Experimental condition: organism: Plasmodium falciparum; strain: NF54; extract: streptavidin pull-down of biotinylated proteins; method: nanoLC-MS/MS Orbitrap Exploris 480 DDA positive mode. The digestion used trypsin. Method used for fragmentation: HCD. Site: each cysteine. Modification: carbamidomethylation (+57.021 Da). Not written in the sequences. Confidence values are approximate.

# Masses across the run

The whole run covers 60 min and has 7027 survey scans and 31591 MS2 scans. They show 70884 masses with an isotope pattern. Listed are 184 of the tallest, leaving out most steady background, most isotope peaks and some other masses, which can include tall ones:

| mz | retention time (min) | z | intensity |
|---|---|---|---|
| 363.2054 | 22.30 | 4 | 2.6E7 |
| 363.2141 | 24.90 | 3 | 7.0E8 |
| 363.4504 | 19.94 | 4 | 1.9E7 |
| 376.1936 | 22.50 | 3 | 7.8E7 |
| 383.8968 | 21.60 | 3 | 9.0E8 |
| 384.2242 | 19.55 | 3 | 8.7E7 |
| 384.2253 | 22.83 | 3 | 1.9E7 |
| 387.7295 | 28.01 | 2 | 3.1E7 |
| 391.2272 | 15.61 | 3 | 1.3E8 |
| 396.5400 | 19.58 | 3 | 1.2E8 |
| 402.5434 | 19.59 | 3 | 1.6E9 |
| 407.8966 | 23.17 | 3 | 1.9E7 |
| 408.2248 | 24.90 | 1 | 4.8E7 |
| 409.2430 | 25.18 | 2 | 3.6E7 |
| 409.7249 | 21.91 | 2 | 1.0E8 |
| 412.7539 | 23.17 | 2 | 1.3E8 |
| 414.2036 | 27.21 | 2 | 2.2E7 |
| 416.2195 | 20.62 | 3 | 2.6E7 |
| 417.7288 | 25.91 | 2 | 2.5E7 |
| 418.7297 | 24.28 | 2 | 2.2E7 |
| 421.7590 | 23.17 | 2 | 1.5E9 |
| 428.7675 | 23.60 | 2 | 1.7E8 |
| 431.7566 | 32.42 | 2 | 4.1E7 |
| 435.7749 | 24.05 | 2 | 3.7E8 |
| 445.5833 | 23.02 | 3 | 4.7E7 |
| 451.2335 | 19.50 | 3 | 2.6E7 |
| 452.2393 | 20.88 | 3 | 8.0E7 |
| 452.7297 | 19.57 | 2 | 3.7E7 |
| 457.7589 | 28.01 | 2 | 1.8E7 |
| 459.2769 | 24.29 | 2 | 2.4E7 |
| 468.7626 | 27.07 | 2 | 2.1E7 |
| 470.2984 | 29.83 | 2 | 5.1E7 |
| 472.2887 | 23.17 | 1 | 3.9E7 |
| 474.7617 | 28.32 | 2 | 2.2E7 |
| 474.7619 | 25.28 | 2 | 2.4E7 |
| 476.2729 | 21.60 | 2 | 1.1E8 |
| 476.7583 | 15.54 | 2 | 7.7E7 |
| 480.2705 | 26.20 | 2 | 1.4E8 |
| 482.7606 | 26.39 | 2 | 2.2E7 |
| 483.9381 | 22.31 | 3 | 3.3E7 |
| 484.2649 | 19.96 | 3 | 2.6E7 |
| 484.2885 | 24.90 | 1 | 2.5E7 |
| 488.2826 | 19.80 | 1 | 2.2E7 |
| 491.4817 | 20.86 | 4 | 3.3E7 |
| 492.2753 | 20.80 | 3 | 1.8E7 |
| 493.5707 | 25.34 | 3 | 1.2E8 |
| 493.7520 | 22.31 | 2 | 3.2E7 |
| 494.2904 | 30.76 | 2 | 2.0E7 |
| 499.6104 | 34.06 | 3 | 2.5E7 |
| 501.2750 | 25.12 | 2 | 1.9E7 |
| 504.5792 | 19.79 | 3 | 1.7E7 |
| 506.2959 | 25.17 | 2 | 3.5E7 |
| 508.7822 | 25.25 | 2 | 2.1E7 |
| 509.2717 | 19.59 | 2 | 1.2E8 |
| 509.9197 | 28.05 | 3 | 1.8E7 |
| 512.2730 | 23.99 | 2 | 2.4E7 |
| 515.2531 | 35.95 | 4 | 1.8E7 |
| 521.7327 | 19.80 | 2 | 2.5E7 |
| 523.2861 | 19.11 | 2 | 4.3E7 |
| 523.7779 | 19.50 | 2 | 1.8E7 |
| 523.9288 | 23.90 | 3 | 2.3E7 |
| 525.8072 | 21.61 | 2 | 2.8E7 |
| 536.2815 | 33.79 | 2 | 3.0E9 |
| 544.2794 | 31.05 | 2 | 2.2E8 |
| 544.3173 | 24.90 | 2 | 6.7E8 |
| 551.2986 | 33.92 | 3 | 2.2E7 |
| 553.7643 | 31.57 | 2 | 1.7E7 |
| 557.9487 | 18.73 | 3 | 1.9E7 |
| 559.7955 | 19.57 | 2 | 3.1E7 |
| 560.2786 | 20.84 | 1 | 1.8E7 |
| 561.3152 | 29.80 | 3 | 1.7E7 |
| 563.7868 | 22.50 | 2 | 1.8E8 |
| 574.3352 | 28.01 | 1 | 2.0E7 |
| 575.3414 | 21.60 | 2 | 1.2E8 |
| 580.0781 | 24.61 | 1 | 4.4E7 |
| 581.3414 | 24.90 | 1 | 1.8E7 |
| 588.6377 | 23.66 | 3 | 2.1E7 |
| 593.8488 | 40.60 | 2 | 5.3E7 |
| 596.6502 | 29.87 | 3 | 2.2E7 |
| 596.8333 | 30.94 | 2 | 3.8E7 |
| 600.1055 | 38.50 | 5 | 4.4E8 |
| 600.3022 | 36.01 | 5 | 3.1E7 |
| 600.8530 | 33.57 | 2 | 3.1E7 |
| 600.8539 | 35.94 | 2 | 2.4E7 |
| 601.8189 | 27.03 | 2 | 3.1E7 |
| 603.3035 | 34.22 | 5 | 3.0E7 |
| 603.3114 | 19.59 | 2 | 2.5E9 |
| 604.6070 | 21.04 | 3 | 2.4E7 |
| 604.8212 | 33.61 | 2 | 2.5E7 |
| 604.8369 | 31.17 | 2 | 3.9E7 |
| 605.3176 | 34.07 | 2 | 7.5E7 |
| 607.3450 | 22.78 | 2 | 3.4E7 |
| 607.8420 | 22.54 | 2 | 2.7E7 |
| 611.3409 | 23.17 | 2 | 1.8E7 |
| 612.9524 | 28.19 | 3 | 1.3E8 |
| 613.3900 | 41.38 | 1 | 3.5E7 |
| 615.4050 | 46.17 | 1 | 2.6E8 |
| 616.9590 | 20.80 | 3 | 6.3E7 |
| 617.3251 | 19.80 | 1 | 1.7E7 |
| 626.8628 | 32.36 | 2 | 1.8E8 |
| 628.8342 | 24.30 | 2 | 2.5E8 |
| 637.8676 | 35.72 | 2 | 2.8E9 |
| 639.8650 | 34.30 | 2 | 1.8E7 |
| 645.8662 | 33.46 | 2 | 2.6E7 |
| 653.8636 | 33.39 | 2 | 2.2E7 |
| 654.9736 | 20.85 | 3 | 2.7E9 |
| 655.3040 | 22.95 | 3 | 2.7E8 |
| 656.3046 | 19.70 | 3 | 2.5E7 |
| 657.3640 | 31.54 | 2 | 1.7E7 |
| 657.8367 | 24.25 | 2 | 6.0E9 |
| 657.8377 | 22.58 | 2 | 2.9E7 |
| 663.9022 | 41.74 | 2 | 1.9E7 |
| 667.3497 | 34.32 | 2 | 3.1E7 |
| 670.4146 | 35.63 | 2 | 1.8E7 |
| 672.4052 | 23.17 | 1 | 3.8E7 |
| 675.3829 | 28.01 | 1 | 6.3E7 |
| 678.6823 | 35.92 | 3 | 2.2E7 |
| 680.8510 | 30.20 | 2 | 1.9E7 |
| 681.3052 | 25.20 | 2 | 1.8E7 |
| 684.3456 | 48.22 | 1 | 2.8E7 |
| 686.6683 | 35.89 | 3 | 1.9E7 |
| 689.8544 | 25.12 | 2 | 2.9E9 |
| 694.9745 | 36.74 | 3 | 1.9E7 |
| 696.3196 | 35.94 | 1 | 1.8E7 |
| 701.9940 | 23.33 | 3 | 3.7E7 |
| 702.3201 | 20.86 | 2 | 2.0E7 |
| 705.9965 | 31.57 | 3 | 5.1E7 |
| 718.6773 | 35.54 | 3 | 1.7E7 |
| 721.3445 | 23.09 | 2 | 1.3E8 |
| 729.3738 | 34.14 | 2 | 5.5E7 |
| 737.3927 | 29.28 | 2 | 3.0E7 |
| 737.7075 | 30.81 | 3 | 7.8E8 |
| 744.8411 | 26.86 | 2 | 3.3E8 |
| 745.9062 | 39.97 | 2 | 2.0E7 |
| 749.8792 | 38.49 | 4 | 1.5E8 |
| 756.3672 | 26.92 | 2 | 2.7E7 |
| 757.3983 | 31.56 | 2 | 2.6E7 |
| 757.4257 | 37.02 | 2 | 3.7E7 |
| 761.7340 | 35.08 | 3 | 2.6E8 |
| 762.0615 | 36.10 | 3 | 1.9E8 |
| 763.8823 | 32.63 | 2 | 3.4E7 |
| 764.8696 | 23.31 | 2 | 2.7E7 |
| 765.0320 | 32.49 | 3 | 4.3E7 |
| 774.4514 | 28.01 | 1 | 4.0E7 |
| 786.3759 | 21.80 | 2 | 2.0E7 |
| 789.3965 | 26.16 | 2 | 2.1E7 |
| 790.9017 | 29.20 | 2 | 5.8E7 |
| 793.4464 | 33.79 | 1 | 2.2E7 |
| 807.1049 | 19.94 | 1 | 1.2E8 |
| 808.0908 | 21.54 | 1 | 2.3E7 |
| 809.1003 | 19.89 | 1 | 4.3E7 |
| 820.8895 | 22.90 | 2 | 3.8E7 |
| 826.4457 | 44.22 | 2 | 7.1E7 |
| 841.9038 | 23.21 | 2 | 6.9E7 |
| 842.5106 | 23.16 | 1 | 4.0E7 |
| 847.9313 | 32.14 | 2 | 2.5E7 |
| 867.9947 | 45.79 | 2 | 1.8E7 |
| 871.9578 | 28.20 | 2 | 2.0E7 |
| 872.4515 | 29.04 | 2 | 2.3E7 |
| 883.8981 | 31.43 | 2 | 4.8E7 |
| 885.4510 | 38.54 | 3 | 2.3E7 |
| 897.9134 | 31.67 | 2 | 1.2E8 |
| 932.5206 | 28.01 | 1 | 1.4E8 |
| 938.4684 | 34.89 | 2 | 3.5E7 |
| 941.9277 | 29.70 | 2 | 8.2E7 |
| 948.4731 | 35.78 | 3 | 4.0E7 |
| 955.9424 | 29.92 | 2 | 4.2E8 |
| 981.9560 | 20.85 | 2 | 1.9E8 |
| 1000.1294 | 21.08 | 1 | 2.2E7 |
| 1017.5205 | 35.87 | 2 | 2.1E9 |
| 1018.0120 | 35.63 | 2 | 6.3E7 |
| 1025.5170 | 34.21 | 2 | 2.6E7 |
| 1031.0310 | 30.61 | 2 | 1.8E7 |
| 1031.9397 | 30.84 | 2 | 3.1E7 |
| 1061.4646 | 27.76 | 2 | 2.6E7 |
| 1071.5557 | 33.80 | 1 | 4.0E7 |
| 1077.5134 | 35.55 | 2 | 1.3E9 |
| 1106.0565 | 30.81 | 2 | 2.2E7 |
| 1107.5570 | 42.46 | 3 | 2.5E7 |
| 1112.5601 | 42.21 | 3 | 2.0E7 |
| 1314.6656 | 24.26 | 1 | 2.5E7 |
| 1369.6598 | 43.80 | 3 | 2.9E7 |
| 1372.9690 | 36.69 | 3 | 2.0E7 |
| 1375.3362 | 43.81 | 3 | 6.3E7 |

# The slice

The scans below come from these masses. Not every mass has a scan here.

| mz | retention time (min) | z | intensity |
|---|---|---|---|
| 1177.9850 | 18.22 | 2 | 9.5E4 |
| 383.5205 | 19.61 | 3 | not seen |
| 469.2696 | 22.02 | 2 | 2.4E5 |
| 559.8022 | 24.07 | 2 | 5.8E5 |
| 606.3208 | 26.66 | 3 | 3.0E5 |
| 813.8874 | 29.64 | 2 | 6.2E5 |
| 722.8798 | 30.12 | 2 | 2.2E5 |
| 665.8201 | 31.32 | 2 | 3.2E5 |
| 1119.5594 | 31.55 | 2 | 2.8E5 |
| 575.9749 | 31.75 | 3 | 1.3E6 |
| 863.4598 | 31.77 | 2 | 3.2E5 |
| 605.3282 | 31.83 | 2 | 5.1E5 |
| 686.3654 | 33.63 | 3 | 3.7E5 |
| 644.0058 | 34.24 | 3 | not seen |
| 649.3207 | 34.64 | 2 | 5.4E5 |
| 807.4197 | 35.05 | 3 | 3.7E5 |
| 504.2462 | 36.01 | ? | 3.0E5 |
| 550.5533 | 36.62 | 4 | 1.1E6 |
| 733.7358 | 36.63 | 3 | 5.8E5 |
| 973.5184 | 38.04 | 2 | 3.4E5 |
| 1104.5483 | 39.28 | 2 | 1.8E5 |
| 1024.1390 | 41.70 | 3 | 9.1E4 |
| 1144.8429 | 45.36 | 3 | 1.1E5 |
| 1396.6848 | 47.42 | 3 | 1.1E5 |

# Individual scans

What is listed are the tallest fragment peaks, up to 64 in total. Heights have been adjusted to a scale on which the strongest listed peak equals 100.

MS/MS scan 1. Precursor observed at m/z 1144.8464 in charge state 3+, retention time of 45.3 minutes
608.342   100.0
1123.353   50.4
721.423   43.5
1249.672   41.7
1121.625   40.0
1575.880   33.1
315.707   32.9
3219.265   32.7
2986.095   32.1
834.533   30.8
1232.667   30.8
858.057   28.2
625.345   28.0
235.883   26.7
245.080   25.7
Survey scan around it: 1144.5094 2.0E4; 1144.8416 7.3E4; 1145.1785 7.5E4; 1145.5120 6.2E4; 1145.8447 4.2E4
Sequences that fit:
1. QMDDDEENYDEDDEIGGLVQSAEIISFNKL with an M+1 precursor, 60%
Assigned peaks:
608.342   100.0 y5
1123.353   50.4 b9-NH3
721.423   43.5 y6
1249.672   41.7 y11
1121.625   40.0 y10
1575.880   33.1 y15
315.707   32.9 ?
3219.265   32.7 ?
2986.095   32.1 ?
834.533   30.8 ?
1232.667   30.8 ?
858.057   28.2 ?
625.345   28.0 y11^2
235.883   26.7 ?
245.080   25.7 ?

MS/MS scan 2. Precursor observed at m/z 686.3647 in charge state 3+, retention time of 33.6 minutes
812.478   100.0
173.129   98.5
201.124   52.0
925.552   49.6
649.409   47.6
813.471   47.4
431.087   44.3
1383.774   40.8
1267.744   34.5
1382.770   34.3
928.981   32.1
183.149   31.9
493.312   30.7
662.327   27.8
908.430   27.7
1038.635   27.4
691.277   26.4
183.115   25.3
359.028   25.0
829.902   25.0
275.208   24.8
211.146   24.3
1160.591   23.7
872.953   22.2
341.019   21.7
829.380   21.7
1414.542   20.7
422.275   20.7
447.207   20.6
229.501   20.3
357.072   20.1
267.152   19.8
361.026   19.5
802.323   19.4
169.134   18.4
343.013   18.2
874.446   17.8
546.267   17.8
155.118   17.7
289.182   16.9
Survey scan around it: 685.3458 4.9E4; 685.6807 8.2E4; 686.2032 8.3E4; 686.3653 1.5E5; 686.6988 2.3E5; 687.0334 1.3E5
Sequences that fit:
1. VTGGSCLDTQLIYGVAFKK, 99%
Assigned peaks:
812.478   100.0 ?
173.129   98.5 a2
201.124   52.0 b2
925.552   49.6 y8
649.409   47.6 y6
813.471   47.4 ?
431.087   44.3 ?
1383.774   40.8 y12 13C
1267.744   34.5 y11
1382.770   34.3 y12
928.981   32.1 y17^2
183.149   31.9 ?
493.312   30.7 y4
662.327   27.8 ?
908.430   27.7 ?
1038.635   27.4 y9
691.277   26.4 ?
183.115   25.3 b2-H2O
359.028   25.0 ?
829.902   25.0 ?
275.208   24.8 y2
211.146   24.3 ?
1160.591   23.7 ?
872.953   22.2 ?
341.019   21.7 ?
829.380   21.7 ?
1414.542   20.7 ?
422.275   20.7 y3
447.207   20.6 ?
229.501   20.3 ?
357.072   20.1 ?
267.152   19.8 ?
361.026   19.5 ?
802.323   19.4 ?
169.134   18.4 ?
343.013   18.2 ?
874.446   17.8 ?
546.267   17.8 ?
155.118   17.7 ?
289.182   16.9 ?

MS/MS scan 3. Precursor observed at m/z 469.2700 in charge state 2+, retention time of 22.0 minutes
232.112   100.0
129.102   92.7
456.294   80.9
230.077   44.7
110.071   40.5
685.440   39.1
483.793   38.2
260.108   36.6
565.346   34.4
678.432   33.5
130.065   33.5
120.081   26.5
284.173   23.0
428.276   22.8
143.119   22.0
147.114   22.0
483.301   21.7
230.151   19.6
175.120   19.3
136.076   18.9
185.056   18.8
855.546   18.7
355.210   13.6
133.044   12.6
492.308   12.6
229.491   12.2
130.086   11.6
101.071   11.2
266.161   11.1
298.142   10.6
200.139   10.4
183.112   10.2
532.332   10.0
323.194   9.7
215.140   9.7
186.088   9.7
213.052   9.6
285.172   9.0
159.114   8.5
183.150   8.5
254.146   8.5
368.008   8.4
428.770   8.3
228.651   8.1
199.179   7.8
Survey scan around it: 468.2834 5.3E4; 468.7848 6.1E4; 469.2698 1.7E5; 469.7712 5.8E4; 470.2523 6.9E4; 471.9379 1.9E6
Sequences that fit:
1. CVLPLAHK, 99%
Assigned peaks:
232.112   100.0 a2
129.102   92.7 y1-H2O
456.294   80.9 ?
230.077   44.7 ?
110.071   40.5 H immonium
685.440   39.1 ?
483.793   38.2 ?
260.108   36.6 b2
565.346   34.4 y5
678.432   33.5 y6
130.065   33.5 ?
120.081   26.5 ?
284.173   23.0 y2
428.276   22.8 ?
143.119   22.0 ?
147.114   22.0 y1
483.301   21.7 ?
230.151   19.6 ?
175.120   19.3 ?
136.076   18.9 ?
185.056   18.8 ?
855.546   18.7 ?
355.210   13.6 y3
133.044   12.6 a1
492.308   12.6 ?
229.491   12.2 ?
130.086   11.6 y1-NH3
101.071   11.2 ?
266.161   11.1 y2-H2O
298.142   10.6 ?
200.139   10.4 ?
183.112   10.2 ?
532.332   10.0 ?
323.194   9.7 ?
215.140   9.7 ?
186.088   9.7 ?
213.052   9.6 ?
285.172   9.0 ?
159.114   8.5 ?
183.150   8.5 ?
254.146   8.5 ?
368.008   8.4 ?
428.770   8.3 ?
228.651   8.1 ?
199.179   7.8 ?

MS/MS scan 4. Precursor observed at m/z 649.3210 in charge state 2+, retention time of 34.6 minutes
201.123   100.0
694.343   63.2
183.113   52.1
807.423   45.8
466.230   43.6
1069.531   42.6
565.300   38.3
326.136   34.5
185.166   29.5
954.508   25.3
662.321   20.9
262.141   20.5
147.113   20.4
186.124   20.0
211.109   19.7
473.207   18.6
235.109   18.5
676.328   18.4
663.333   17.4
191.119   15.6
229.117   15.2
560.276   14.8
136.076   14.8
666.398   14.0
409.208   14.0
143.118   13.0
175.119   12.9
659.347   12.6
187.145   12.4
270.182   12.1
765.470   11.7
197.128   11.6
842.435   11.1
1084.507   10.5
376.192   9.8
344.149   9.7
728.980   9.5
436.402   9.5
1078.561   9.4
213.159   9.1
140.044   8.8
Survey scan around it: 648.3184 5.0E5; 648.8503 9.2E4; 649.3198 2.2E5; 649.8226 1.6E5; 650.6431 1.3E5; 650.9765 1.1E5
Sequences that fit:
1. EVDFIEVGFDK, 99%
Assigned peaks:
201.123   100.0 a2
694.343   63.2 y6
183.113   52.1 ?
807.423   45.8 y7
466.230   43.6 y4
1069.531   42.6 y9
565.300   38.3 y5
326.136   34.5 b3-H2O
185.166   29.5 ?
954.508   25.3 y8
662.321   20.9 ?
262.141   20.5 y2
147.113   20.4 y1
186.124   20.0 ?
211.109   19.7 b2-H2O
473.207   18.6 b4-H2O
235.109   18.5 ?
676.328   18.4 y6-H2O
663.333   17.4 ?
191.119   15.6 ?
229.117   15.2 b2
560.276   14.8 ?
136.076   14.8 ?
666.398   14.0 ?
409.208   14.0 y3
143.118   13.0 ?
175.119   12.9 ?
659.347   12.6 ?
187.145   12.4 ?
270.182   12.1 ?
765.470   11.7 ?
197.128   11.6 ?
842.435   11.1 ?
1084.507   10.5 ?
376.192   9.8 ?
344.149   9.7 b3
728.980   9.5 ?
436.402   9.5 ?
1078.561   9.4 ?
213.159   9.1 ?
140.044   8.8 ?

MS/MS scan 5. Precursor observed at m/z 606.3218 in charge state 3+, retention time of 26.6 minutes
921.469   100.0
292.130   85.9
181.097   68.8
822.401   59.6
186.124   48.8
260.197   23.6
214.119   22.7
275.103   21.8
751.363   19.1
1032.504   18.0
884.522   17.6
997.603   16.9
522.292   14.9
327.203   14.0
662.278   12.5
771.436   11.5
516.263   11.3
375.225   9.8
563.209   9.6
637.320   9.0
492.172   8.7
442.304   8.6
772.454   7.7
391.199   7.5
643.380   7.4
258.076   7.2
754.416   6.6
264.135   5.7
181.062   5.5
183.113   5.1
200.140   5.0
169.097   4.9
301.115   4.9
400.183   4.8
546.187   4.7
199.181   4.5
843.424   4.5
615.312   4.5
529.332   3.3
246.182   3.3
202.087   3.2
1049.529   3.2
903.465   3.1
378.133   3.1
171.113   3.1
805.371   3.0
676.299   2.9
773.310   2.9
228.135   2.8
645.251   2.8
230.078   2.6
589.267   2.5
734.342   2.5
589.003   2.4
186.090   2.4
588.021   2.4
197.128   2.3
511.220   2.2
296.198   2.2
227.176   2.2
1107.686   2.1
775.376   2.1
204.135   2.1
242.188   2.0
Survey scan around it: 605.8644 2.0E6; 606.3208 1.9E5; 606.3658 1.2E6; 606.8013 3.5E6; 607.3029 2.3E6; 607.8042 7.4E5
Sequences that fit:
1. YCAVYYIIQIHFVK, 75%
Assigned peaks:
921.469   100.0 ?
292.130   85.9 ?
181.097   68.8 ?
822.401   59.6 ?
186.124   48.8 ?
260.197   23.6 ?
214.119   22.7 ?
275.103   21.8 ?
751.363   19.1 ?
1032.504   18.0 ?
884.522   17.6 y7
997.603   16.9 y8
522.292   14.9 ?
327.203   14.0 ?
662.278   12.5 ?
771.436   11.5 y6
516.263   11.3 ?
375.225   9.8 ?
563.209   9.6 ?
637.320   9.0 ?
492.172   8.7 ?
442.304   8.6 ?
772.454   7.7 ?
391.199   7.5 ?
643.380   7.4 y5
258.076   7.2 ?
754.416   6.6 y6-NH3
264.135   5.7 ?
181.062   5.5 ?
183.113   5.1 ?
200.140   5.0 ?
169.097   4.9 ?
301.115   4.9 ?
400.183   4.8 ?
546.187   4.7 ?
199.181   4.5 ?
843.424   4.5 ?
615.312   4.5 ?
529.332   3.3 ?
246.182   3.3 y2
202.087   3.2 ?
1049.529   3.2 ?
903.465   3.1 ?
378.133   3.1 ?
171.113   3.1 ?
805.371   3.0 ?
676.299   2.9 ?
773.310   2.9 ?
228.135   2.8 ?
645.251   2.8 ?
230.078   2.6 ?
589.267   2.5 ?
734.342   2.5 ?
589.003   2.4 ?
186.090   2.4 ?
588.021   2.4 ?
197.128   2.3 y3^2
511.220   2.2 ?
296.198   2.2 ?
227.176   2.2 ?
1107.686   2.1 ?
775.376   2.1 ?
204.135   2.1 ?
242.188   2.0 ?

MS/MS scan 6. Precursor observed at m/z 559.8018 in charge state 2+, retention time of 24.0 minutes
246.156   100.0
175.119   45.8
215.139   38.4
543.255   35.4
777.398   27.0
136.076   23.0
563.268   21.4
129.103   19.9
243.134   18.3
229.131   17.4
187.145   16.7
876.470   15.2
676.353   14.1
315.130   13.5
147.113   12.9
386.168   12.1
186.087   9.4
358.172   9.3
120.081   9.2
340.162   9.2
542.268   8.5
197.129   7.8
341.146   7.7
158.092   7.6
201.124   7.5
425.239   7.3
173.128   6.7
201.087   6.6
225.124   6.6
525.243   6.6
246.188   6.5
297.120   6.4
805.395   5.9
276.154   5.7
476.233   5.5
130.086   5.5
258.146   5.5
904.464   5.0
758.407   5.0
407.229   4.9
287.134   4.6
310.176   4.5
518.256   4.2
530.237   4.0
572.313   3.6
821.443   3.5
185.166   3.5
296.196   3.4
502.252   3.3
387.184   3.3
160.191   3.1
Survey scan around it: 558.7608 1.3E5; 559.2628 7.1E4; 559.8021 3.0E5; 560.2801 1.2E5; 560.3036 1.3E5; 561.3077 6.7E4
Sequences that fit:
1. ELVTLSAEEK, 99%
Assigned peaks:
246.156   100.0 ?
175.119   45.8 ?
215.139   38.4 a2
543.255   35.4 ?
777.398   27.0 y7
136.076   23.0 ?
563.268   21.4 y5
129.103   19.9 y1-H2O
243.134   18.3 b2
229.131   17.4 ?
187.145   16.7 ?
876.470   15.2 y8
676.353   14.1 y6
315.130   13.5 ?
147.113   12.9 y1
386.168   12.1 ?
186.087   9.4 ?
358.172   9.3 ?
120.081   9.2 ?
340.162   9.2 ?
542.268   8.5 ?
197.129   7.8 ?
341.146   7.7 ?
158.092   7.6 ?
201.124   7.5 ?
425.239   7.3 b4-H2O
173.128   6.7 ?
201.087   6.6 ?
225.124   6.6 b2-H2O
525.243   6.6 ?
246.188   6.5 ?
297.120   6.4 ?
805.395   5.9 ?
276.154   5.7 y2
476.233   5.5 y4
130.086   5.5 y1-NH3
258.146   5.5 y2-H2O
904.464   5.0 ?
758.407   5.0 ?
407.229   4.9 ?
287.134   4.6 ?
310.176   4.5 ?
518.256   4.2 ?
530.237   4.0 ?
572.313   3.6 ?
821.443   3.5 ?
185.166   3.5 ?
296.196   3.4 ?
502.252   3.3 ?
387.184   3.3 y3-H2O
160.191   3.1 ?

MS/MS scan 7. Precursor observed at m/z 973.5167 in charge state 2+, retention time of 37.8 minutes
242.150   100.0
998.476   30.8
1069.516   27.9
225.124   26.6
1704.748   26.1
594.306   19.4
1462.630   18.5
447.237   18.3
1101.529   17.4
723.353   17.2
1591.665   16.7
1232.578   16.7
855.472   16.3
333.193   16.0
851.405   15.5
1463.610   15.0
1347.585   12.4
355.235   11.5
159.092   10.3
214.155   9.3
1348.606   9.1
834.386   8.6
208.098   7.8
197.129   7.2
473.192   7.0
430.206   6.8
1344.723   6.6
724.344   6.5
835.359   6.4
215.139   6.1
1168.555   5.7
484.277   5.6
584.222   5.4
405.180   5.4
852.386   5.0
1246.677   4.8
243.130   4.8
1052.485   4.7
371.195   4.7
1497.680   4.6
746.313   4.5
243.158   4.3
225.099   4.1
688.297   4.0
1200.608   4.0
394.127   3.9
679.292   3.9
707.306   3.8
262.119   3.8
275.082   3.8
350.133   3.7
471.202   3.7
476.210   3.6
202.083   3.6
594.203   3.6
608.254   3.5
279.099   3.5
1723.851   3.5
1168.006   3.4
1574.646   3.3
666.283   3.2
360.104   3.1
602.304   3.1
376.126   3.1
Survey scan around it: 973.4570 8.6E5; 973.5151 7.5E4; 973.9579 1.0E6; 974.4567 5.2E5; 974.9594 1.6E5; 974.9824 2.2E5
Sequences that fit:
1. NCTLIVYNLPPQVTWK, 90%
Assigned peaks:
242.150   100.0 ?
998.476   30.8 ?
1069.516   27.9 ?
225.124   26.6 ?
1704.748   26.1 ?
594.306   19.4 ?
1462.630   18.5 ?
447.237   18.3 ?
1101.529   17.4 ?
723.353   17.2 ?
1591.665   16.7 ?
1232.578   16.7 ?
855.472   16.3 y7
333.193   16.0 y2
851.405   15.5 ?
1463.610   15.0 ?
1347.585   12.4 ?
355.235   11.5 ?
159.092   10.3 W immonium
214.155   9.3 ?
1348.606   9.1 ?
834.386   8.6 ?
208.098   7.8 ?
197.129   7.2 ?
473.192   7.0 ?
430.206   6.8 ?
1344.723   6.6 y11
724.344   6.5 ?
835.359   6.4 ?
215.139   6.1 ?
1168.555   5.7 ?
484.277   5.6 ?
584.222   5.4 ?
405.180   5.4 ?
852.386   5.0 ?
1246.677   4.8 ?
243.130   4.8 ?
1052.485   4.7 ?
371.195   4.7 ?
1497.680   4.6 ?
746.313   4.5 ?
243.158   4.3 ?
225.099   4.1 ?
688.297   4.0 ?
1200.608   4.0 ?
394.127   3.9 ?
679.292   3.9 ?
707.306   3.8 ?
262.119   3.8 ?
275.082   3.8 b2
350.133   3.7 ?
471.202   3.7 b4-H2O
476.210   3.6 ?
202.083   3.6 ?
594.203   3.6 ?
608.254   3.5 ?
279.099   3.5 ?
1723.851   3.5 ?
1168.006   3.4 ?
1574.646   3.3 ?
666.283   3.2 ?
360.104   3.1 ?
602.304   3.1 b5
376.126   3.1 b3
Apparently also in the isolation window: LQLEDDYAFQEFNWK, charge 2, m/z 973.46; its peaks: b2 242.15, b3 355.24, y3 447.24, b4 484.28, y4 594.31, y6 851.41, y7 998.48, y8 1069.52, y9 1232.58, y11 1462.63, y12 1591.67, y13 1704.75

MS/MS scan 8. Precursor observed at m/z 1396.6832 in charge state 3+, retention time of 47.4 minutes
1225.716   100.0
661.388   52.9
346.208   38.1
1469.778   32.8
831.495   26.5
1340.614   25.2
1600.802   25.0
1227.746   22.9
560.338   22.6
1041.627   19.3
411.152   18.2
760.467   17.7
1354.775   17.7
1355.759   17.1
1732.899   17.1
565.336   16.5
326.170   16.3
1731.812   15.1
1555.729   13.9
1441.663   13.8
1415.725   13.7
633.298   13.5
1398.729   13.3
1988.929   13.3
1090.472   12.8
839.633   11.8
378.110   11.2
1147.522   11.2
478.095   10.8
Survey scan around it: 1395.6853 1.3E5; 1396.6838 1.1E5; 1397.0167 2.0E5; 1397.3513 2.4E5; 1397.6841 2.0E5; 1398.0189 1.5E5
Sequences that fit:
1. LTEADTLEDLKSVLEDTDYGTFMMDEPSPIAVTTIAQK, 90%
Assigned peaks:
1225.716   100.0 y12
661.388   52.9 y6
346.208   38.1 y3
1469.778   32.8 y14
831.495   26.5 y8
1340.614   25.2 ?
1600.802   25.0 y15
1227.746   22.9 ?
560.338   22.6 y5
1041.627   19.3 y10
411.152   18.2 ?
760.467   17.7 y7
1354.775   17.7 y13
1355.759   17.1 ?
1732.899   17.1 ?
565.336   16.5 internal PSPIAV
326.170   16.3 b3-H2O
1731.812   15.1 ?
1555.729   13.9 ?
1441.663   13.8 ?
1415.725   13.7 b13
633.298   13.5 ?
1398.729   13.3 ?
1988.929   13.3 b18
1090.472   12.8 ?
839.633   11.8 ?
378.110   11.2 ?
1147.522   11.2 ?
478.095   10.8 ?

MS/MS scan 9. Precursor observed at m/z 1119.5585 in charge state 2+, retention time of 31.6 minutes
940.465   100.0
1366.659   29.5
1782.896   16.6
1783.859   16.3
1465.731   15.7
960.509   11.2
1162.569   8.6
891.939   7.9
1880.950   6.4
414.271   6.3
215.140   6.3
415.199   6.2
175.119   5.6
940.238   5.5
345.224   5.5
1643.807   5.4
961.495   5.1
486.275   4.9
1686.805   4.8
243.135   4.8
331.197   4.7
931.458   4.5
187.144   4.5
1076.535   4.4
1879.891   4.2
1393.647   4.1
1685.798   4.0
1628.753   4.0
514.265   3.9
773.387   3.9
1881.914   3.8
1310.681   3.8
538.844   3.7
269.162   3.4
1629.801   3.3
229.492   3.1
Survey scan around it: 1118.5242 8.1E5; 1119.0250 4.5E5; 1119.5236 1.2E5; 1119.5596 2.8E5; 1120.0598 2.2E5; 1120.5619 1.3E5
Sequences that fit:
1. ITGSPPGYVGFSDSGQLTEAVR, 90%
Assigned peaks:
940.465   100.0 y18^2
1366.659   29.5 y13
1782.896   16.6 ?
1783.859   16.3 ?
1465.731   15.7 y14
960.509   11.2 y9
1162.569   8.6 y11
891.939   7.9 y17^2
1880.950   6.4 ?
414.271   6.3 ?
215.140   6.3 b2
415.199   6.2 internal PPGY
175.119   5.6 y1
940.238   5.5 ?
345.224   5.5 y3
1643.807   5.4 ?
961.495   5.1 ?
486.275   4.9 ?
1686.805   4.8 y16 13C
243.135   4.8 ?
331.197   4.7 ?
931.458   4.5 y18-H2O^2
187.144   4.5 a2
1076.535   4.4 b11
1879.891   4.2 ?
1393.647   4.1 ?
1685.798   4.0 y16
1628.753   4.0 ?
514.265   3.9 internal PPGYV
773.387   3.9 b8
1881.914   3.8 ?
1310.681   3.8 ?
538.844   3.7 ?
269.162   3.4 ?
1629.801   3.3 ?
229.492   3.1 ?

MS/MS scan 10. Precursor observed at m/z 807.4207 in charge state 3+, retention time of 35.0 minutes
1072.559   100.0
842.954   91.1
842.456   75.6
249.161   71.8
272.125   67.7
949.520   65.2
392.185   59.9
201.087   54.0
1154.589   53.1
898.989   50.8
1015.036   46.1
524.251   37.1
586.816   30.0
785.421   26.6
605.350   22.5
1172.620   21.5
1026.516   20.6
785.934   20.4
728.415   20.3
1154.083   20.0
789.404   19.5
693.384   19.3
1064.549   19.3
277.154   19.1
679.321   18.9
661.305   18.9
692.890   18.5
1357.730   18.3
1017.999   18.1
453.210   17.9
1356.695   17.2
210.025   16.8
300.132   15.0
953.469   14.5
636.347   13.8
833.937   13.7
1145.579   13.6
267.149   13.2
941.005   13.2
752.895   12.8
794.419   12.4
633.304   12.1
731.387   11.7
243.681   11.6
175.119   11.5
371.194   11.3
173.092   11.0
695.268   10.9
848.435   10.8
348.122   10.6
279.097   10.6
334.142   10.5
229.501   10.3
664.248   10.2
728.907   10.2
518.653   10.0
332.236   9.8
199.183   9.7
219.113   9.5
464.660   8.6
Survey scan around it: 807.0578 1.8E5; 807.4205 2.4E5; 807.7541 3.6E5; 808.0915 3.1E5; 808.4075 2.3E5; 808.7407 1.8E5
Sequences that fit:
1. IYDMTINNALVPEIQPYNRR, 99%
Assigned peaks:
1072.559   100.0 y18^2
842.954   91.1 y14^2 13C
842.456   75.6 y14^2
249.161   71.8 a2
272.125   67.7 ?
949.520   65.2 y16^2
392.185   59.9 b3
201.087   54.0 ?
1154.589   53.1 y9-H2O
898.989   50.8 y15^2
1015.036   46.1 y17^2
524.251   37.1 ?
586.816   30.0 y9^2
785.421   26.6 y13^2
605.350   22.5 ?
1172.620   21.5 y9
1026.516   20.6 ?
785.934   20.4 ?
728.415   20.3 y12^2
1154.083   20.0 y19^2
789.404   19.5 ?
693.384   19.3 ?
1064.549   19.3 ?
277.154   19.1 b2
679.321   18.9 ?
661.305   18.9 ?
692.890   18.5 y11^2
1357.730   18.3 ?
1017.999   18.1 ?
453.210   17.9 ?
1356.695   17.2 ?
210.025   16.8 ?
300.132   15.0 internal NNA
953.469   14.5 ?
636.347   13.8 y10^2
833.937   13.7 y14-NH3^2
1145.579   13.6 y19-NH3^2
267.149   13.2 ?
941.005   13.2 y16-NH3^2
752.895   12.8 ?
794.419   12.4 ?
633.304   12.1 ?
731.387   11.7 ?
243.681   11.6 ?
175.119   11.5 y1
371.194   11.3 internal EIQ
173.092   11.0 ?
695.268   10.9 ?
848.435   10.8 ?
348.122   10.6 internal DMT
279.097   10.6 internal YD
334.142   10.5 ?
229.501   10.3 ?
664.248   10.2 ?
728.907   10.2 ?
518.653   10.0 ?
332.236   9.8 ?
199.183   9.7 ?
219.113   9.5 ?
464.660   8.6 ?

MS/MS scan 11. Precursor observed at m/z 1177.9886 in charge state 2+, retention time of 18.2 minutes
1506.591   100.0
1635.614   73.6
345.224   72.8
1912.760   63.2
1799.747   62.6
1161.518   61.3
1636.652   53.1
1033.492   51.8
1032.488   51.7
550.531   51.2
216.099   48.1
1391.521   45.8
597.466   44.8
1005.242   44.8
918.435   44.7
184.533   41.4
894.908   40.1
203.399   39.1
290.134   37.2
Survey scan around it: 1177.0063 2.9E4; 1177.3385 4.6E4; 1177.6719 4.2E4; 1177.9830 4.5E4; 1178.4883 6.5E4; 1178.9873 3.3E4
Sequences that fit:
1. LNNTNYEDDDENNENSEGIR, 90%
Assigned peaks:
1506.591   100.0 y13
1635.614   73.6 y14
345.224   72.8 y3
1912.760   63.2 y16
1799.747   62.6 ?
1161.518   61.3 y10
1636.652   53.1 ?
1033.492   51.8 y9 13C
1032.488   51.7 y9
550.531   51.2 ?
216.099   48.1 internal NT
1391.521   45.8 ?
597.466   44.8 ?
1005.242   44.8 ?
918.435   44.7 y8
184.533   41.4 ?
894.908   40.1 ?
203.399   39.1 ?
290.134   37.2 ?

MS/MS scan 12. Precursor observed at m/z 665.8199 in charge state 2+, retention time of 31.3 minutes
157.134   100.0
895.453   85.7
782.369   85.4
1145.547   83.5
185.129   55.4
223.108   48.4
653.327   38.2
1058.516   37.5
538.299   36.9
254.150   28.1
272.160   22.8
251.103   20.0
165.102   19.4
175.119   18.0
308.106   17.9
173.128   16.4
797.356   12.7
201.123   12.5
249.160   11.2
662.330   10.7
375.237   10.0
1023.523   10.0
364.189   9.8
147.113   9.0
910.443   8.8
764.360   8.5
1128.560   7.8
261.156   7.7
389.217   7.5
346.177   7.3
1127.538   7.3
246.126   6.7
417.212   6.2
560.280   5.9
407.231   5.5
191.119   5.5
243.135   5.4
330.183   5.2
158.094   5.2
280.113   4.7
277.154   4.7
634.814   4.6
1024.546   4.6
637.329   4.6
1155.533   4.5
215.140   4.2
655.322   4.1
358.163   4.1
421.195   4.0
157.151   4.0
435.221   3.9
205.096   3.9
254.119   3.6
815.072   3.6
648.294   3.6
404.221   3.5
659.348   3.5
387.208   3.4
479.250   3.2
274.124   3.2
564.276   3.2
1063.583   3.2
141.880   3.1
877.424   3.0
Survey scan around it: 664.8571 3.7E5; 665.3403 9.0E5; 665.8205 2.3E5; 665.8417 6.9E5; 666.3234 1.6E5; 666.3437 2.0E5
Sequences that fit:
1. FCLLCNYVNK, 90%
Assigned peaks:
157.134   100.0 ?
895.453   85.7 ?
782.369   85.4 ?
1145.547   83.5 ?
185.129   55.4 ?
223.108   48.4 ?
653.327   38.2 ?
1058.516   37.5 ?
538.299   36.9 ?
254.150   28.1 ?
272.160   22.8 ?
251.103   20.0 ?
165.102   19.4 ?
175.119   18.0 ?
308.106   17.9 b2
173.128   16.4 ?
797.356   12.7 y6
201.123   12.5 ?
249.160   11.2 ?
662.330   10.7 ?
375.237   10.0 ?
1023.523   10.0 y8
364.189   9.8 ?
147.113   9.0 y1
910.443   8.8 y7
764.360   8.5 ?
1128.560   7.8 ?
261.156   7.7 y2
389.217   7.5 ?
346.177   7.3 ?
1127.538   7.3 ?
246.126   6.7 ?
417.212   6.2 ?
560.280   5.9 ?
407.231   5.5 ?
191.119   5.5 ?
243.135   5.4 ?
330.183   5.2 ?
158.094   5.2 ?
280.113   4.7 a2
277.154   4.7 ?
634.814   4.6 ?
1024.546   4.6 ?
637.329   4.6 y5
1155.533   4.5 ?
215.140   4.2 ?
655.322   4.1 ?
358.163   4.1 ?
421.195   4.0 b3
157.151   4.0 ?
435.221   3.9 ?
205.096   3.9 ?
254.119   3.6 ?
815.072   3.6 ?
648.294   3.6 ?
404.221   3.5 ?
659.348   3.5 ?
387.208   3.4 ?
479.250   3.2 ?
274.124   3.2 ?
564.276   3.2 ?
1063.583   3.2 ?
141.880   3.1 ?
877.424   3.0 ?
Apparently also in the isolation window: ALSYLEDYSLR, charge 2, m/z 665.34; its peaks: y1 175.12, b2 185.13, b3 272.16, y3 375.24, b4 435.22, y4 538.30, y5 653.33, y6 782.37, y7 895.45, y8 1058.52, y9 1145.55

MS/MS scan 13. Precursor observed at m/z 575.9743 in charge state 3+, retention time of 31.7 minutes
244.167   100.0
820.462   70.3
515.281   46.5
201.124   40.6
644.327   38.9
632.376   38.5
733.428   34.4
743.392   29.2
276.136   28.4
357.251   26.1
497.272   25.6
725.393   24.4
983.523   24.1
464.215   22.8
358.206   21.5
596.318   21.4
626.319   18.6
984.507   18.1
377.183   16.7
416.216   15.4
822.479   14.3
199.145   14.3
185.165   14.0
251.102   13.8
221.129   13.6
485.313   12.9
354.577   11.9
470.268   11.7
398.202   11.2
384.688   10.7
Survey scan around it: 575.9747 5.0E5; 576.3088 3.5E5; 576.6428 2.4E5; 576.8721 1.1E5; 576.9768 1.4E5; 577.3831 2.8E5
Sequences that fit:
1. DIKEASVYSTFQLPK, 99%
Assigned peaks:
244.167   100.0 y2
820.462   70.3 y7
515.281   46.5 ?
201.124   40.6 a2
644.327   38.9 b6
632.376   38.5 y5
733.428   34.4 y6
743.392   29.2 b7
276.136   28.4 internal FQ
357.251   26.1 y3
497.272   25.6 ?
725.393   24.4 ?
983.523   24.1 y8
464.215   22.8 internal STFQ
358.206   21.5 ?
596.318   21.4 ?
626.319   18.6 b6-H2O
984.507   18.1 ?
377.183   16.7 internal TFQ
416.216   15.4 internal KEAS
822.479   14.3 ?
199.145   14.3 ?
185.165   14.0 ?
251.102   13.8 internal YS
221.129   13.6 ?
485.313   12.9 y4
354.577   11.9 ?
470.268   11.7 ?
398.202   11.2 ?
384.688   10.7 ?

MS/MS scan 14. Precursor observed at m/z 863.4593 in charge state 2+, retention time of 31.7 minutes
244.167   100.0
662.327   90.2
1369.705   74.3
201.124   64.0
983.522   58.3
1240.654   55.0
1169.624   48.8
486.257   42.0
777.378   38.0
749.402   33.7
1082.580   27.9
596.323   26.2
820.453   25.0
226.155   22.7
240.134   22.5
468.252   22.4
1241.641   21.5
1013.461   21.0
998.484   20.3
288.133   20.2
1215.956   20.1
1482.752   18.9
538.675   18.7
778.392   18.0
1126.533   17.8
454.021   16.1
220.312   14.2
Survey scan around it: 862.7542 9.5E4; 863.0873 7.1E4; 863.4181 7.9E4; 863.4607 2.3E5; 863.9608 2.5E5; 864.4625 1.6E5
The same neutral mass as scan 13, in a different charge state and at about the same time. The peaks in common include that scan's y2, y7 and y8.
Sequences that fit:
1. DIKEASVYSTFQLPK, 99%
Assigned peaks:
244.167   100.0 y2
662.327   90.2 ?
1369.705   74.3 y12
201.124   64.0 a2
983.522   58.3 y8
1240.654   55.0 y11
1169.624   48.8 y10
486.257   42.0 b4
777.378   38.0 ?
749.402   33.7 y13^2
1082.580   27.9 ?
596.323   26.2 ?
820.453   25.0 y7
226.155   22.7 y2-H2O
240.134   22.5 ?
468.252   22.4 ?
1241.641   21.5 ?
1013.461   21.0 ?
998.484   20.3 ?
288.133   20.2 ?
1215.956   20.1 ?
1482.752   18.9 b13
538.675   18.7 ?
778.392   18.0 ?
1126.533   17.8 ?
454.021   16.1 ?
220.312   14.2 ?

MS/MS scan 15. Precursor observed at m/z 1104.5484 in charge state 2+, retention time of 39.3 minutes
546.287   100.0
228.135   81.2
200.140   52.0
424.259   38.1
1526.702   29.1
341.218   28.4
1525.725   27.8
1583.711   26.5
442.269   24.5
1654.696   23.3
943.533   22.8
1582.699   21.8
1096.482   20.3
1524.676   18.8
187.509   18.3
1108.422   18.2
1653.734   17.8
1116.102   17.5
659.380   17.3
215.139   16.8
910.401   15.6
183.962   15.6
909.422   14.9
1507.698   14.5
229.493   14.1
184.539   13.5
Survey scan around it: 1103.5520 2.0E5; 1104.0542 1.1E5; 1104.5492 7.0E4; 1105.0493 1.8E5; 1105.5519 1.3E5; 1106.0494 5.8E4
Sequences that fit:
1. NIITLACGFCDGLNLPTNSK, 90%
Assigned peaks:
546.287   100.0 y5
228.135   81.2 b2
200.140   52.0 a2
424.259   38.1 b4-H2O
1526.702   29.1 ?
341.218   28.4 b3
1525.725   27.8 ?
1583.711   26.5 y14 13C
442.269   24.5 b4
1654.696   23.3 ?
943.533   22.8 y9
1582.699   21.8 y14
1096.482   20.3 ?
1524.676   18.8 ?
187.509   18.3 ?
1108.422   18.2 ?
1653.734   17.8 y15
1116.102   17.5 ?
659.380   17.3 y6
215.139   16.8 internal IT
910.401   15.6 ?
183.962   15.6 ?
909.422   14.9 ?
1507.698   14.5 ?
229.493   14.1 ?
184.539   13.5 ?

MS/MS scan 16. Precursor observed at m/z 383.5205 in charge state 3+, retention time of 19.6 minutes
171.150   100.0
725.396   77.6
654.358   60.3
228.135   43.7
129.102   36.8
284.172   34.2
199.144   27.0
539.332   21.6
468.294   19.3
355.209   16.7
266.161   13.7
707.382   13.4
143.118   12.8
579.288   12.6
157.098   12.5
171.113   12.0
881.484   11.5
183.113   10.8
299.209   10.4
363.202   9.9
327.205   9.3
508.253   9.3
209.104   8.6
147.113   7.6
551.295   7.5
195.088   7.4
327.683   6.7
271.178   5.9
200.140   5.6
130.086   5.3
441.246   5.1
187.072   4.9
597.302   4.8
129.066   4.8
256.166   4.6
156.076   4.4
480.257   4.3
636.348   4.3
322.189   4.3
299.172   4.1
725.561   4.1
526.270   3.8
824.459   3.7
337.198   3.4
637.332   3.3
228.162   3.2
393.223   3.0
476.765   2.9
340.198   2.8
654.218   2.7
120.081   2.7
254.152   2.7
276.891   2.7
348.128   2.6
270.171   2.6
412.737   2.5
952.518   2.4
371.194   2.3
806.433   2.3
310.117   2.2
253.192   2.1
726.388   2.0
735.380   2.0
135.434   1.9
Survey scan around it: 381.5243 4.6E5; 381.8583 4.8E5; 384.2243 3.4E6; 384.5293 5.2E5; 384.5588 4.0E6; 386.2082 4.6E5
Sequences that fit: no peptide assigned

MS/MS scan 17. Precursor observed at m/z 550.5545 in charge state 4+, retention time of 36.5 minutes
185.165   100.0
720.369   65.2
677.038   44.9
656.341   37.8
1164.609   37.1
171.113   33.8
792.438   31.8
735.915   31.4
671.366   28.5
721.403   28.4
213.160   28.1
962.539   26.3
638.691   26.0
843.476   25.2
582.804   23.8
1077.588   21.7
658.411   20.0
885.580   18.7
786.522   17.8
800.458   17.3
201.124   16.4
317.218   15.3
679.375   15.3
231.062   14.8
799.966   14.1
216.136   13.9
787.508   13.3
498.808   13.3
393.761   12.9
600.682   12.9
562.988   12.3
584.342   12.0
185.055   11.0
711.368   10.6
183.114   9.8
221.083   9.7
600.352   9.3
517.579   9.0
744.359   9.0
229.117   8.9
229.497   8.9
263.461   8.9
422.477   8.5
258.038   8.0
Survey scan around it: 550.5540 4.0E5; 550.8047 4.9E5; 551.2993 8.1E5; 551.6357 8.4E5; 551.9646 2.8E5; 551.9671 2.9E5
Sequences that fit:
1. GLDDLSKLNDDQVKDILGLK, 99%
Assigned peaks:
185.165   100.0 ?
720.369   65.2 ?
677.038   44.9 y18^3
656.341   37.8 ?
1164.609   37.1 ?
171.113   33.8 b2
792.438   31.8 ?
735.915   31.4 y13^2
671.366   28.5 ?
721.403   28.4 ?
213.160   28.1 ?
962.539   26.3 ?
638.691   26.0 y17^3
843.476   25.2 y15^2
582.804   23.8 ?
1077.588   21.7 ?
658.411   20.0 y6
885.580   18.7 y8
786.522   17.8 y7
800.458   17.3 ?
201.124   16.4 ?
317.218   15.3 y3
679.375   15.3 y12^2
231.062   14.8 ?
799.966   14.1 y14^2
216.136   13.9 ?
787.508   13.3 ?
498.808   13.3 y9-NH3^2
393.761   12.9 y7^2
600.682   12.9 y16^3 13C
562.988   12.3 ?
584.342   12.0 ?
185.055   11.0 ?
711.368   10.6 b7-H2O
183.114   9.8 ?
221.083   9.7 ?
600.352   9.3 y16^3
517.579   9.0 ?
744.359   9.0 ?
229.117   8.9 ?
229.497   8.9 ?
263.461   8.9 ?
422.477   8.5 ?
258.038   8.0 ?

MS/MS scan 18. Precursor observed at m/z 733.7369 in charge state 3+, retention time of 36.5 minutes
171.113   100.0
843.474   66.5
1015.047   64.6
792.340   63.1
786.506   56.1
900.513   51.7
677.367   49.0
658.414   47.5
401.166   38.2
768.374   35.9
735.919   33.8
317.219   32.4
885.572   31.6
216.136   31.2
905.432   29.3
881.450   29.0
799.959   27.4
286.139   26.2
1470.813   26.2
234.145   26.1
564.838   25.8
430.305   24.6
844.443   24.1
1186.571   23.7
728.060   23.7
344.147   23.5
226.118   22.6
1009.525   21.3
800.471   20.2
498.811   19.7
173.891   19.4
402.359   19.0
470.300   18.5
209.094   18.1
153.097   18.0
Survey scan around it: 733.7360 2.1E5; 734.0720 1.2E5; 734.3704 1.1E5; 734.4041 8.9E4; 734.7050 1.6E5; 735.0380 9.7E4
The same neutral mass as scan 17, in a different charge state and at about the same time. The peaks in common include scan 17's b2, y3, y6, y7, y8, y13^2, y14^2 and y15^2.
Sequences that fit:
1. GLDDLSKLNDDQVKDILGLK, 99%
Assigned peaks:
171.113   100.0 b2
843.474   66.5 y15^2
1015.047   64.6 y18^2
792.340   63.1 ?
786.506   56.1 y7
900.513   51.7 ?
677.367   49.0 ?
658.414   47.5 y6
401.166   38.2 b4
768.374   35.9 ?
735.919   33.8 y13^2
317.219   32.4 y3
885.572   31.6 y8
216.136   31.2 internal SK
905.432   29.3 ?
881.450   29.0 ?
799.959   27.4 y14^2
286.139   26.2 b3
1470.813   26.2 y13
234.145   26.1 ?
564.838   25.8 y10^2
430.305   24.6 y4
844.443   24.1 ?
1186.571   23.7 b11
728.060   23.7 prec-NH3^3
344.147   23.5 internal LDD
226.118   22.6 ?
1009.525   21.3 ?
800.471   20.2 ?
498.811   19.7 y9-NH3^2
173.891   19.4 ?
402.359   19.0 ?
470.300   18.5 internal KDIL
209.094   18.1 ?
153.097   18.0 ?
Apparently also in the isolation window: NHPWQEISSLQLEEYLSK, charge 3, m/z 734.37; its peaks: y2 234.15, y6 768.37, b6 792.34, b7 905.43, y8 1009.53

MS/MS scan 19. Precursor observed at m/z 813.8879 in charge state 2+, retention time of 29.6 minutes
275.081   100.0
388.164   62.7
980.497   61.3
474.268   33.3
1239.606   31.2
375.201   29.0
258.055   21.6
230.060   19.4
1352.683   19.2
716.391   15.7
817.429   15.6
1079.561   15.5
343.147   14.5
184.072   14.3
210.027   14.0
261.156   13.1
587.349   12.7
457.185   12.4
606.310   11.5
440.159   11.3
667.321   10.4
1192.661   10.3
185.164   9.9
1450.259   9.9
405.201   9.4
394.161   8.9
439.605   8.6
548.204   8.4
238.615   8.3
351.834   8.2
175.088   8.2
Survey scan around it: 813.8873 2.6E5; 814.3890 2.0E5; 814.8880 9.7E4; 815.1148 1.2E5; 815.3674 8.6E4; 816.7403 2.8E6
Sequences that fit:
1. CNLCVYTEIVNNK, 99%
Assigned peaks:
275.081   100.0 b2
388.164   62.7 b3
980.497   61.3 y8
474.268   33.3 y4
1239.606   31.2 y10
375.201   29.0 y3
258.055   21.6 b2-NH3
230.060   19.4 ?
1352.683   19.2 y11
716.391   15.7 y6
817.429   15.6 y7
1079.561   15.5 y9
343.147   14.5 ?
184.072   14.3 ?
210.027   14.0 ?
261.156   13.1 y2
587.349   12.7 y5
457.185   12.4 ?
606.310   11.5 ?
440.159   11.3 ?
667.321   10.4 ?
1192.661   10.3 ?
185.164   9.9 ?
1450.259   9.9 ?
405.201   9.4 ?
394.161   8.9 internal YTE
439.605   8.6 ?
548.204   8.4 b4
238.615   8.3 ?
351.834   8.2 ?
175.088   8.2 ?

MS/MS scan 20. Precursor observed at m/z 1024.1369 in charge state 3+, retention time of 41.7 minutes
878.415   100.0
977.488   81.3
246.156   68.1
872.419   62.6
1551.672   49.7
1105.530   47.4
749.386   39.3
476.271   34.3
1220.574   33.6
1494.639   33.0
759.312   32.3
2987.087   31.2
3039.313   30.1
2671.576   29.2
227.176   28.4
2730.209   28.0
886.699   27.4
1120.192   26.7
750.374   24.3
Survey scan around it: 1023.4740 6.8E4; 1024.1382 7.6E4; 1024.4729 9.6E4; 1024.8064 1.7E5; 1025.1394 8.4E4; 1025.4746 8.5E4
Sequences that fit:
1. ILDQCLELQMFQGNCDQVESWMVAR, 90%
Assigned peaks:
878.415   100.0 y7
977.488   81.3 y8
246.156   68.1 y2
872.419   62.6 b7
1551.672   49.7 y13
1105.530   47.4 ?
749.386   39.3 y6
476.271   34.3 y4
1220.574   33.6 y10
1494.639   33.0 y12
759.312   32.3 ?
2987.087   31.2 ?
3039.313   30.1 ?
2671.576   29.2 ?
227.176   28.4 b2
2730.209   28.0 ?
886.699   27.4 ?
1120.192   26.7 ?
750.374   24.3 ?

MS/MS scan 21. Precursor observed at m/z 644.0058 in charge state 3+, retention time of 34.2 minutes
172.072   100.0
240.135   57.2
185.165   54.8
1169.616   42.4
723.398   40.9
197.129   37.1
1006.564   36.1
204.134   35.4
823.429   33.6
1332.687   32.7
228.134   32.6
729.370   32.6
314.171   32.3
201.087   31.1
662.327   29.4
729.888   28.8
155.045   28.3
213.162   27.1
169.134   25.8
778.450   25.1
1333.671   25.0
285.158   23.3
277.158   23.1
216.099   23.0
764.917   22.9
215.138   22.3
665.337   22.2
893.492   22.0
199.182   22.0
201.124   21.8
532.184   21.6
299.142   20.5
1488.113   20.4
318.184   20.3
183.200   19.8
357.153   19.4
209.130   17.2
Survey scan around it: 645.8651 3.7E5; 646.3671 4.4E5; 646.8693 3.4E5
Sequences that fit:
1. GNIAEIYYLDKGEFLGK, 99%
Assigned peaks:
172.072   100.0 b2
240.135   57.2 ?
185.165   54.8 ?
1169.616   42.4 y10
723.398   40.9 y12^2
197.129   37.1 ?
1006.564   36.1 y9
204.134   35.4 y2
823.429   33.6 y14^2
1332.687   32.7 y11
228.134   32.6 ?
729.370   32.6 ?
314.171   32.3 internal IAE
201.087   31.1 ?
662.327   29.4 ?
729.888   28.8 ?
155.045   28.3 b2-NH3
213.162   27.1 ?
169.134   25.8 ?
778.450   25.1 y7
1333.671   25.0 ?
285.158   23.3 b3
277.158   23.1 ?
216.099   23.0 ?
764.917   22.9 ?
215.138   22.3 ?
665.337   22.2 ?
893.492   22.0 ?
199.182   22.0 ?
201.124   21.8 ?
532.184   21.6 ?
299.142   20.5 ?
1488.113   20.4 ?
318.184   20.3 internal FLG
183.200   19.8 ?
357.153   19.4 ?
209.130   17.2 ?

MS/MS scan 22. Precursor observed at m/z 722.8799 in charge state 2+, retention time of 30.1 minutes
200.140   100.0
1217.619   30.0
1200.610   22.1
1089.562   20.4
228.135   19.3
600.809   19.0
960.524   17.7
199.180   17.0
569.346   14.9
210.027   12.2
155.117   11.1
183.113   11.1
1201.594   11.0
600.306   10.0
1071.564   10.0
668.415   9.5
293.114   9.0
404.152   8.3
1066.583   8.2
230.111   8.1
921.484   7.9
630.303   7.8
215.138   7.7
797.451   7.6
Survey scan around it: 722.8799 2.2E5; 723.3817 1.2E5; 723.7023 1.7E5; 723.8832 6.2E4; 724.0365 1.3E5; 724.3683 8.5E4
Sequences that fit:
1. NIQEYEVFFKK, 99%
Assigned peaks:
200.140   100.0 a2
1217.619   30.0 y9
1200.610   22.1 ?
1089.562   20.4 y8
228.135   19.3 b2
600.809   19.0 ?
960.524   17.7 y7
199.180   17.0 ?
569.346   14.9 y4
210.027   12.2 ?
155.117   11.1 ?
183.113   11.1 ?
1201.594   11.0 ?
600.306   10.0 y9-H2O^2
1071.564   10.0 y8-H2O
668.415   9.5 y5
293.114   9.0 internal EY
404.152   8.3 ?
1066.583   8.2 ?
230.111   8.1 ?
921.484   7.9 ?
630.303   7.8 ?
215.138   7.7 ?
797.451   7.6 y6

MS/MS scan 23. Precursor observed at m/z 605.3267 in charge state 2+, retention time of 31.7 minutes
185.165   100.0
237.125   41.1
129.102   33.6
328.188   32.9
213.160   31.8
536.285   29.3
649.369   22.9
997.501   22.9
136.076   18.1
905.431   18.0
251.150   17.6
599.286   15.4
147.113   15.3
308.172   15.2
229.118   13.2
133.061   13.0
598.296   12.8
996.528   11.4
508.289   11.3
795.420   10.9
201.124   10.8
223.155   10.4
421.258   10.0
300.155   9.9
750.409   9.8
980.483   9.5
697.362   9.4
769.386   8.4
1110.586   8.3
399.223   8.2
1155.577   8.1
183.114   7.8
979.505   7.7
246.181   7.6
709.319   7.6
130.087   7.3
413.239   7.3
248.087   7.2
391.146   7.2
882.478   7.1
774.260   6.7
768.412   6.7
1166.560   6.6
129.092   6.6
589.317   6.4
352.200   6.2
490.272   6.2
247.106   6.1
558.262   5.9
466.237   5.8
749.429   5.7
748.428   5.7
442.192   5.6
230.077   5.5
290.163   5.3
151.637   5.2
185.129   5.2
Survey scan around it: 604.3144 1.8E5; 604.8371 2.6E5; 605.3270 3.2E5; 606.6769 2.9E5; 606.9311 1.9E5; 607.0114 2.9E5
Sequences that fit:
1. VLDLAVHITN[Deamidated]N, 45%
Assigned peaks:
185.165   100.0 a2
237.125   41.1 ?
129.102   33.6 ?
328.188   32.9 b3
213.160   31.8 b2
536.285   29.3 ?
649.369   22.9 ?
997.501   22.9 y9
136.076   18.1 ?
905.431   18.0 ?
251.150   17.6 ?
599.286   15.4 y5
147.113   15.3 ?
308.172   15.2 internal AVH
229.118   13.2 ?
133.061   13.0 y1
598.296   12.8 ?
996.528   11.4 ?
508.289   11.3 ?
795.420   10.9 ?
201.124   10.8 ?
223.155   10.4 ?
421.258   10.0 internal LAVH
300.155   9.9 internal DLA
750.409   9.8 ?
980.483   9.5 y9-NH3
697.362   9.4 ?
769.386   8.4 y7
1110.586   8.3 y10
399.223   8.2 internal DLAV
1155.577   8.1 ?
183.114   7.8 ?
979.505   7.7 ?
246.181   7.6 ?
709.319   7.6 ?
130.087   7.3 ?
413.239   7.3 internal LDLA
248.087   7.2 y2
391.146   7.2 ?
882.478   7.1 y8
774.260   6.7 ?
768.412   6.7 ?
1166.560   6.6 ?
129.092   6.6 ?
589.317   6.4 ?
352.200   6.2 internal HIT
490.272   6.2 ?
247.106   6.1 ?
558.262   5.9 ?
466.237   5.8 ?
749.429   5.7 ?
748.428   5.7 b7
442.192   5.6 ?
230.077   5.5 y2-H2O
290.163   5.3 ?
151.637   5.2 ?
185.129   5.2 ?

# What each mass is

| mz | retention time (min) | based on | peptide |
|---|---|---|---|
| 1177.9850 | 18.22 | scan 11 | LNNTNYEDDDENNENSEGIR |
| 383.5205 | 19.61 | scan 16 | not assigned |
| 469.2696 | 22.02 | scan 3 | CVLPLAHK |
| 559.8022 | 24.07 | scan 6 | ELVTLSAEEK |
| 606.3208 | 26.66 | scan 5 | YCAVYYIIQIHFVK (uncertain) |
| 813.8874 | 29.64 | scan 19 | CNLCVYTEIVNNK |
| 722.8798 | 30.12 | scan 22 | NIQEYEVFFKK |
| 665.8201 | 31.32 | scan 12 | FCLLCNYVNK |
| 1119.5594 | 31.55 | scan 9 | ITGSPPGYVGFSDSGQLTEAVR |
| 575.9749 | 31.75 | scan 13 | DIKEASVYSTFQLPK |
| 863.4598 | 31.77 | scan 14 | DIKEASVYSTFQLPK |
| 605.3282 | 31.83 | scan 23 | VLDLAVHITN[Deamidated]N (only a guess) |
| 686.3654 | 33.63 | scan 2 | VTGGSCLDTQLIYGVAFKK |
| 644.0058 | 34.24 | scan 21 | GNIAEIYYLDKGEFLGK |
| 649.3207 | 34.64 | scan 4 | EVDFIEVGFDK |
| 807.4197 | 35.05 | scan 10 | IYDMTINNALVPEIQPYNRR |
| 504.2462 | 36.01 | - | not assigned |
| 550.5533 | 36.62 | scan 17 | GLDDLSKLNDDQVKDILGLK |
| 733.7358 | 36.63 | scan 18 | GLDDLSKLNDDQVKDILGLK |
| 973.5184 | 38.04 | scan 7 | NCTLIVYNLPPQVTWK |
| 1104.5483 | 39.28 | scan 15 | NIITLACGFCDGLNLPTNSK |
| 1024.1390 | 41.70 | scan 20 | ILDQCLELQMFQGNCDQVESWMVAR |
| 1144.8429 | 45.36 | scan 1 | QMDDDEENYDEDDEIGGLVQSAEIISFNKL with an M+1 precursor (uncertain) |
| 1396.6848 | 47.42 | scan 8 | LTEADTLEDLKSVLEDTDYGTFMMDEPSPIAVTTIAQK |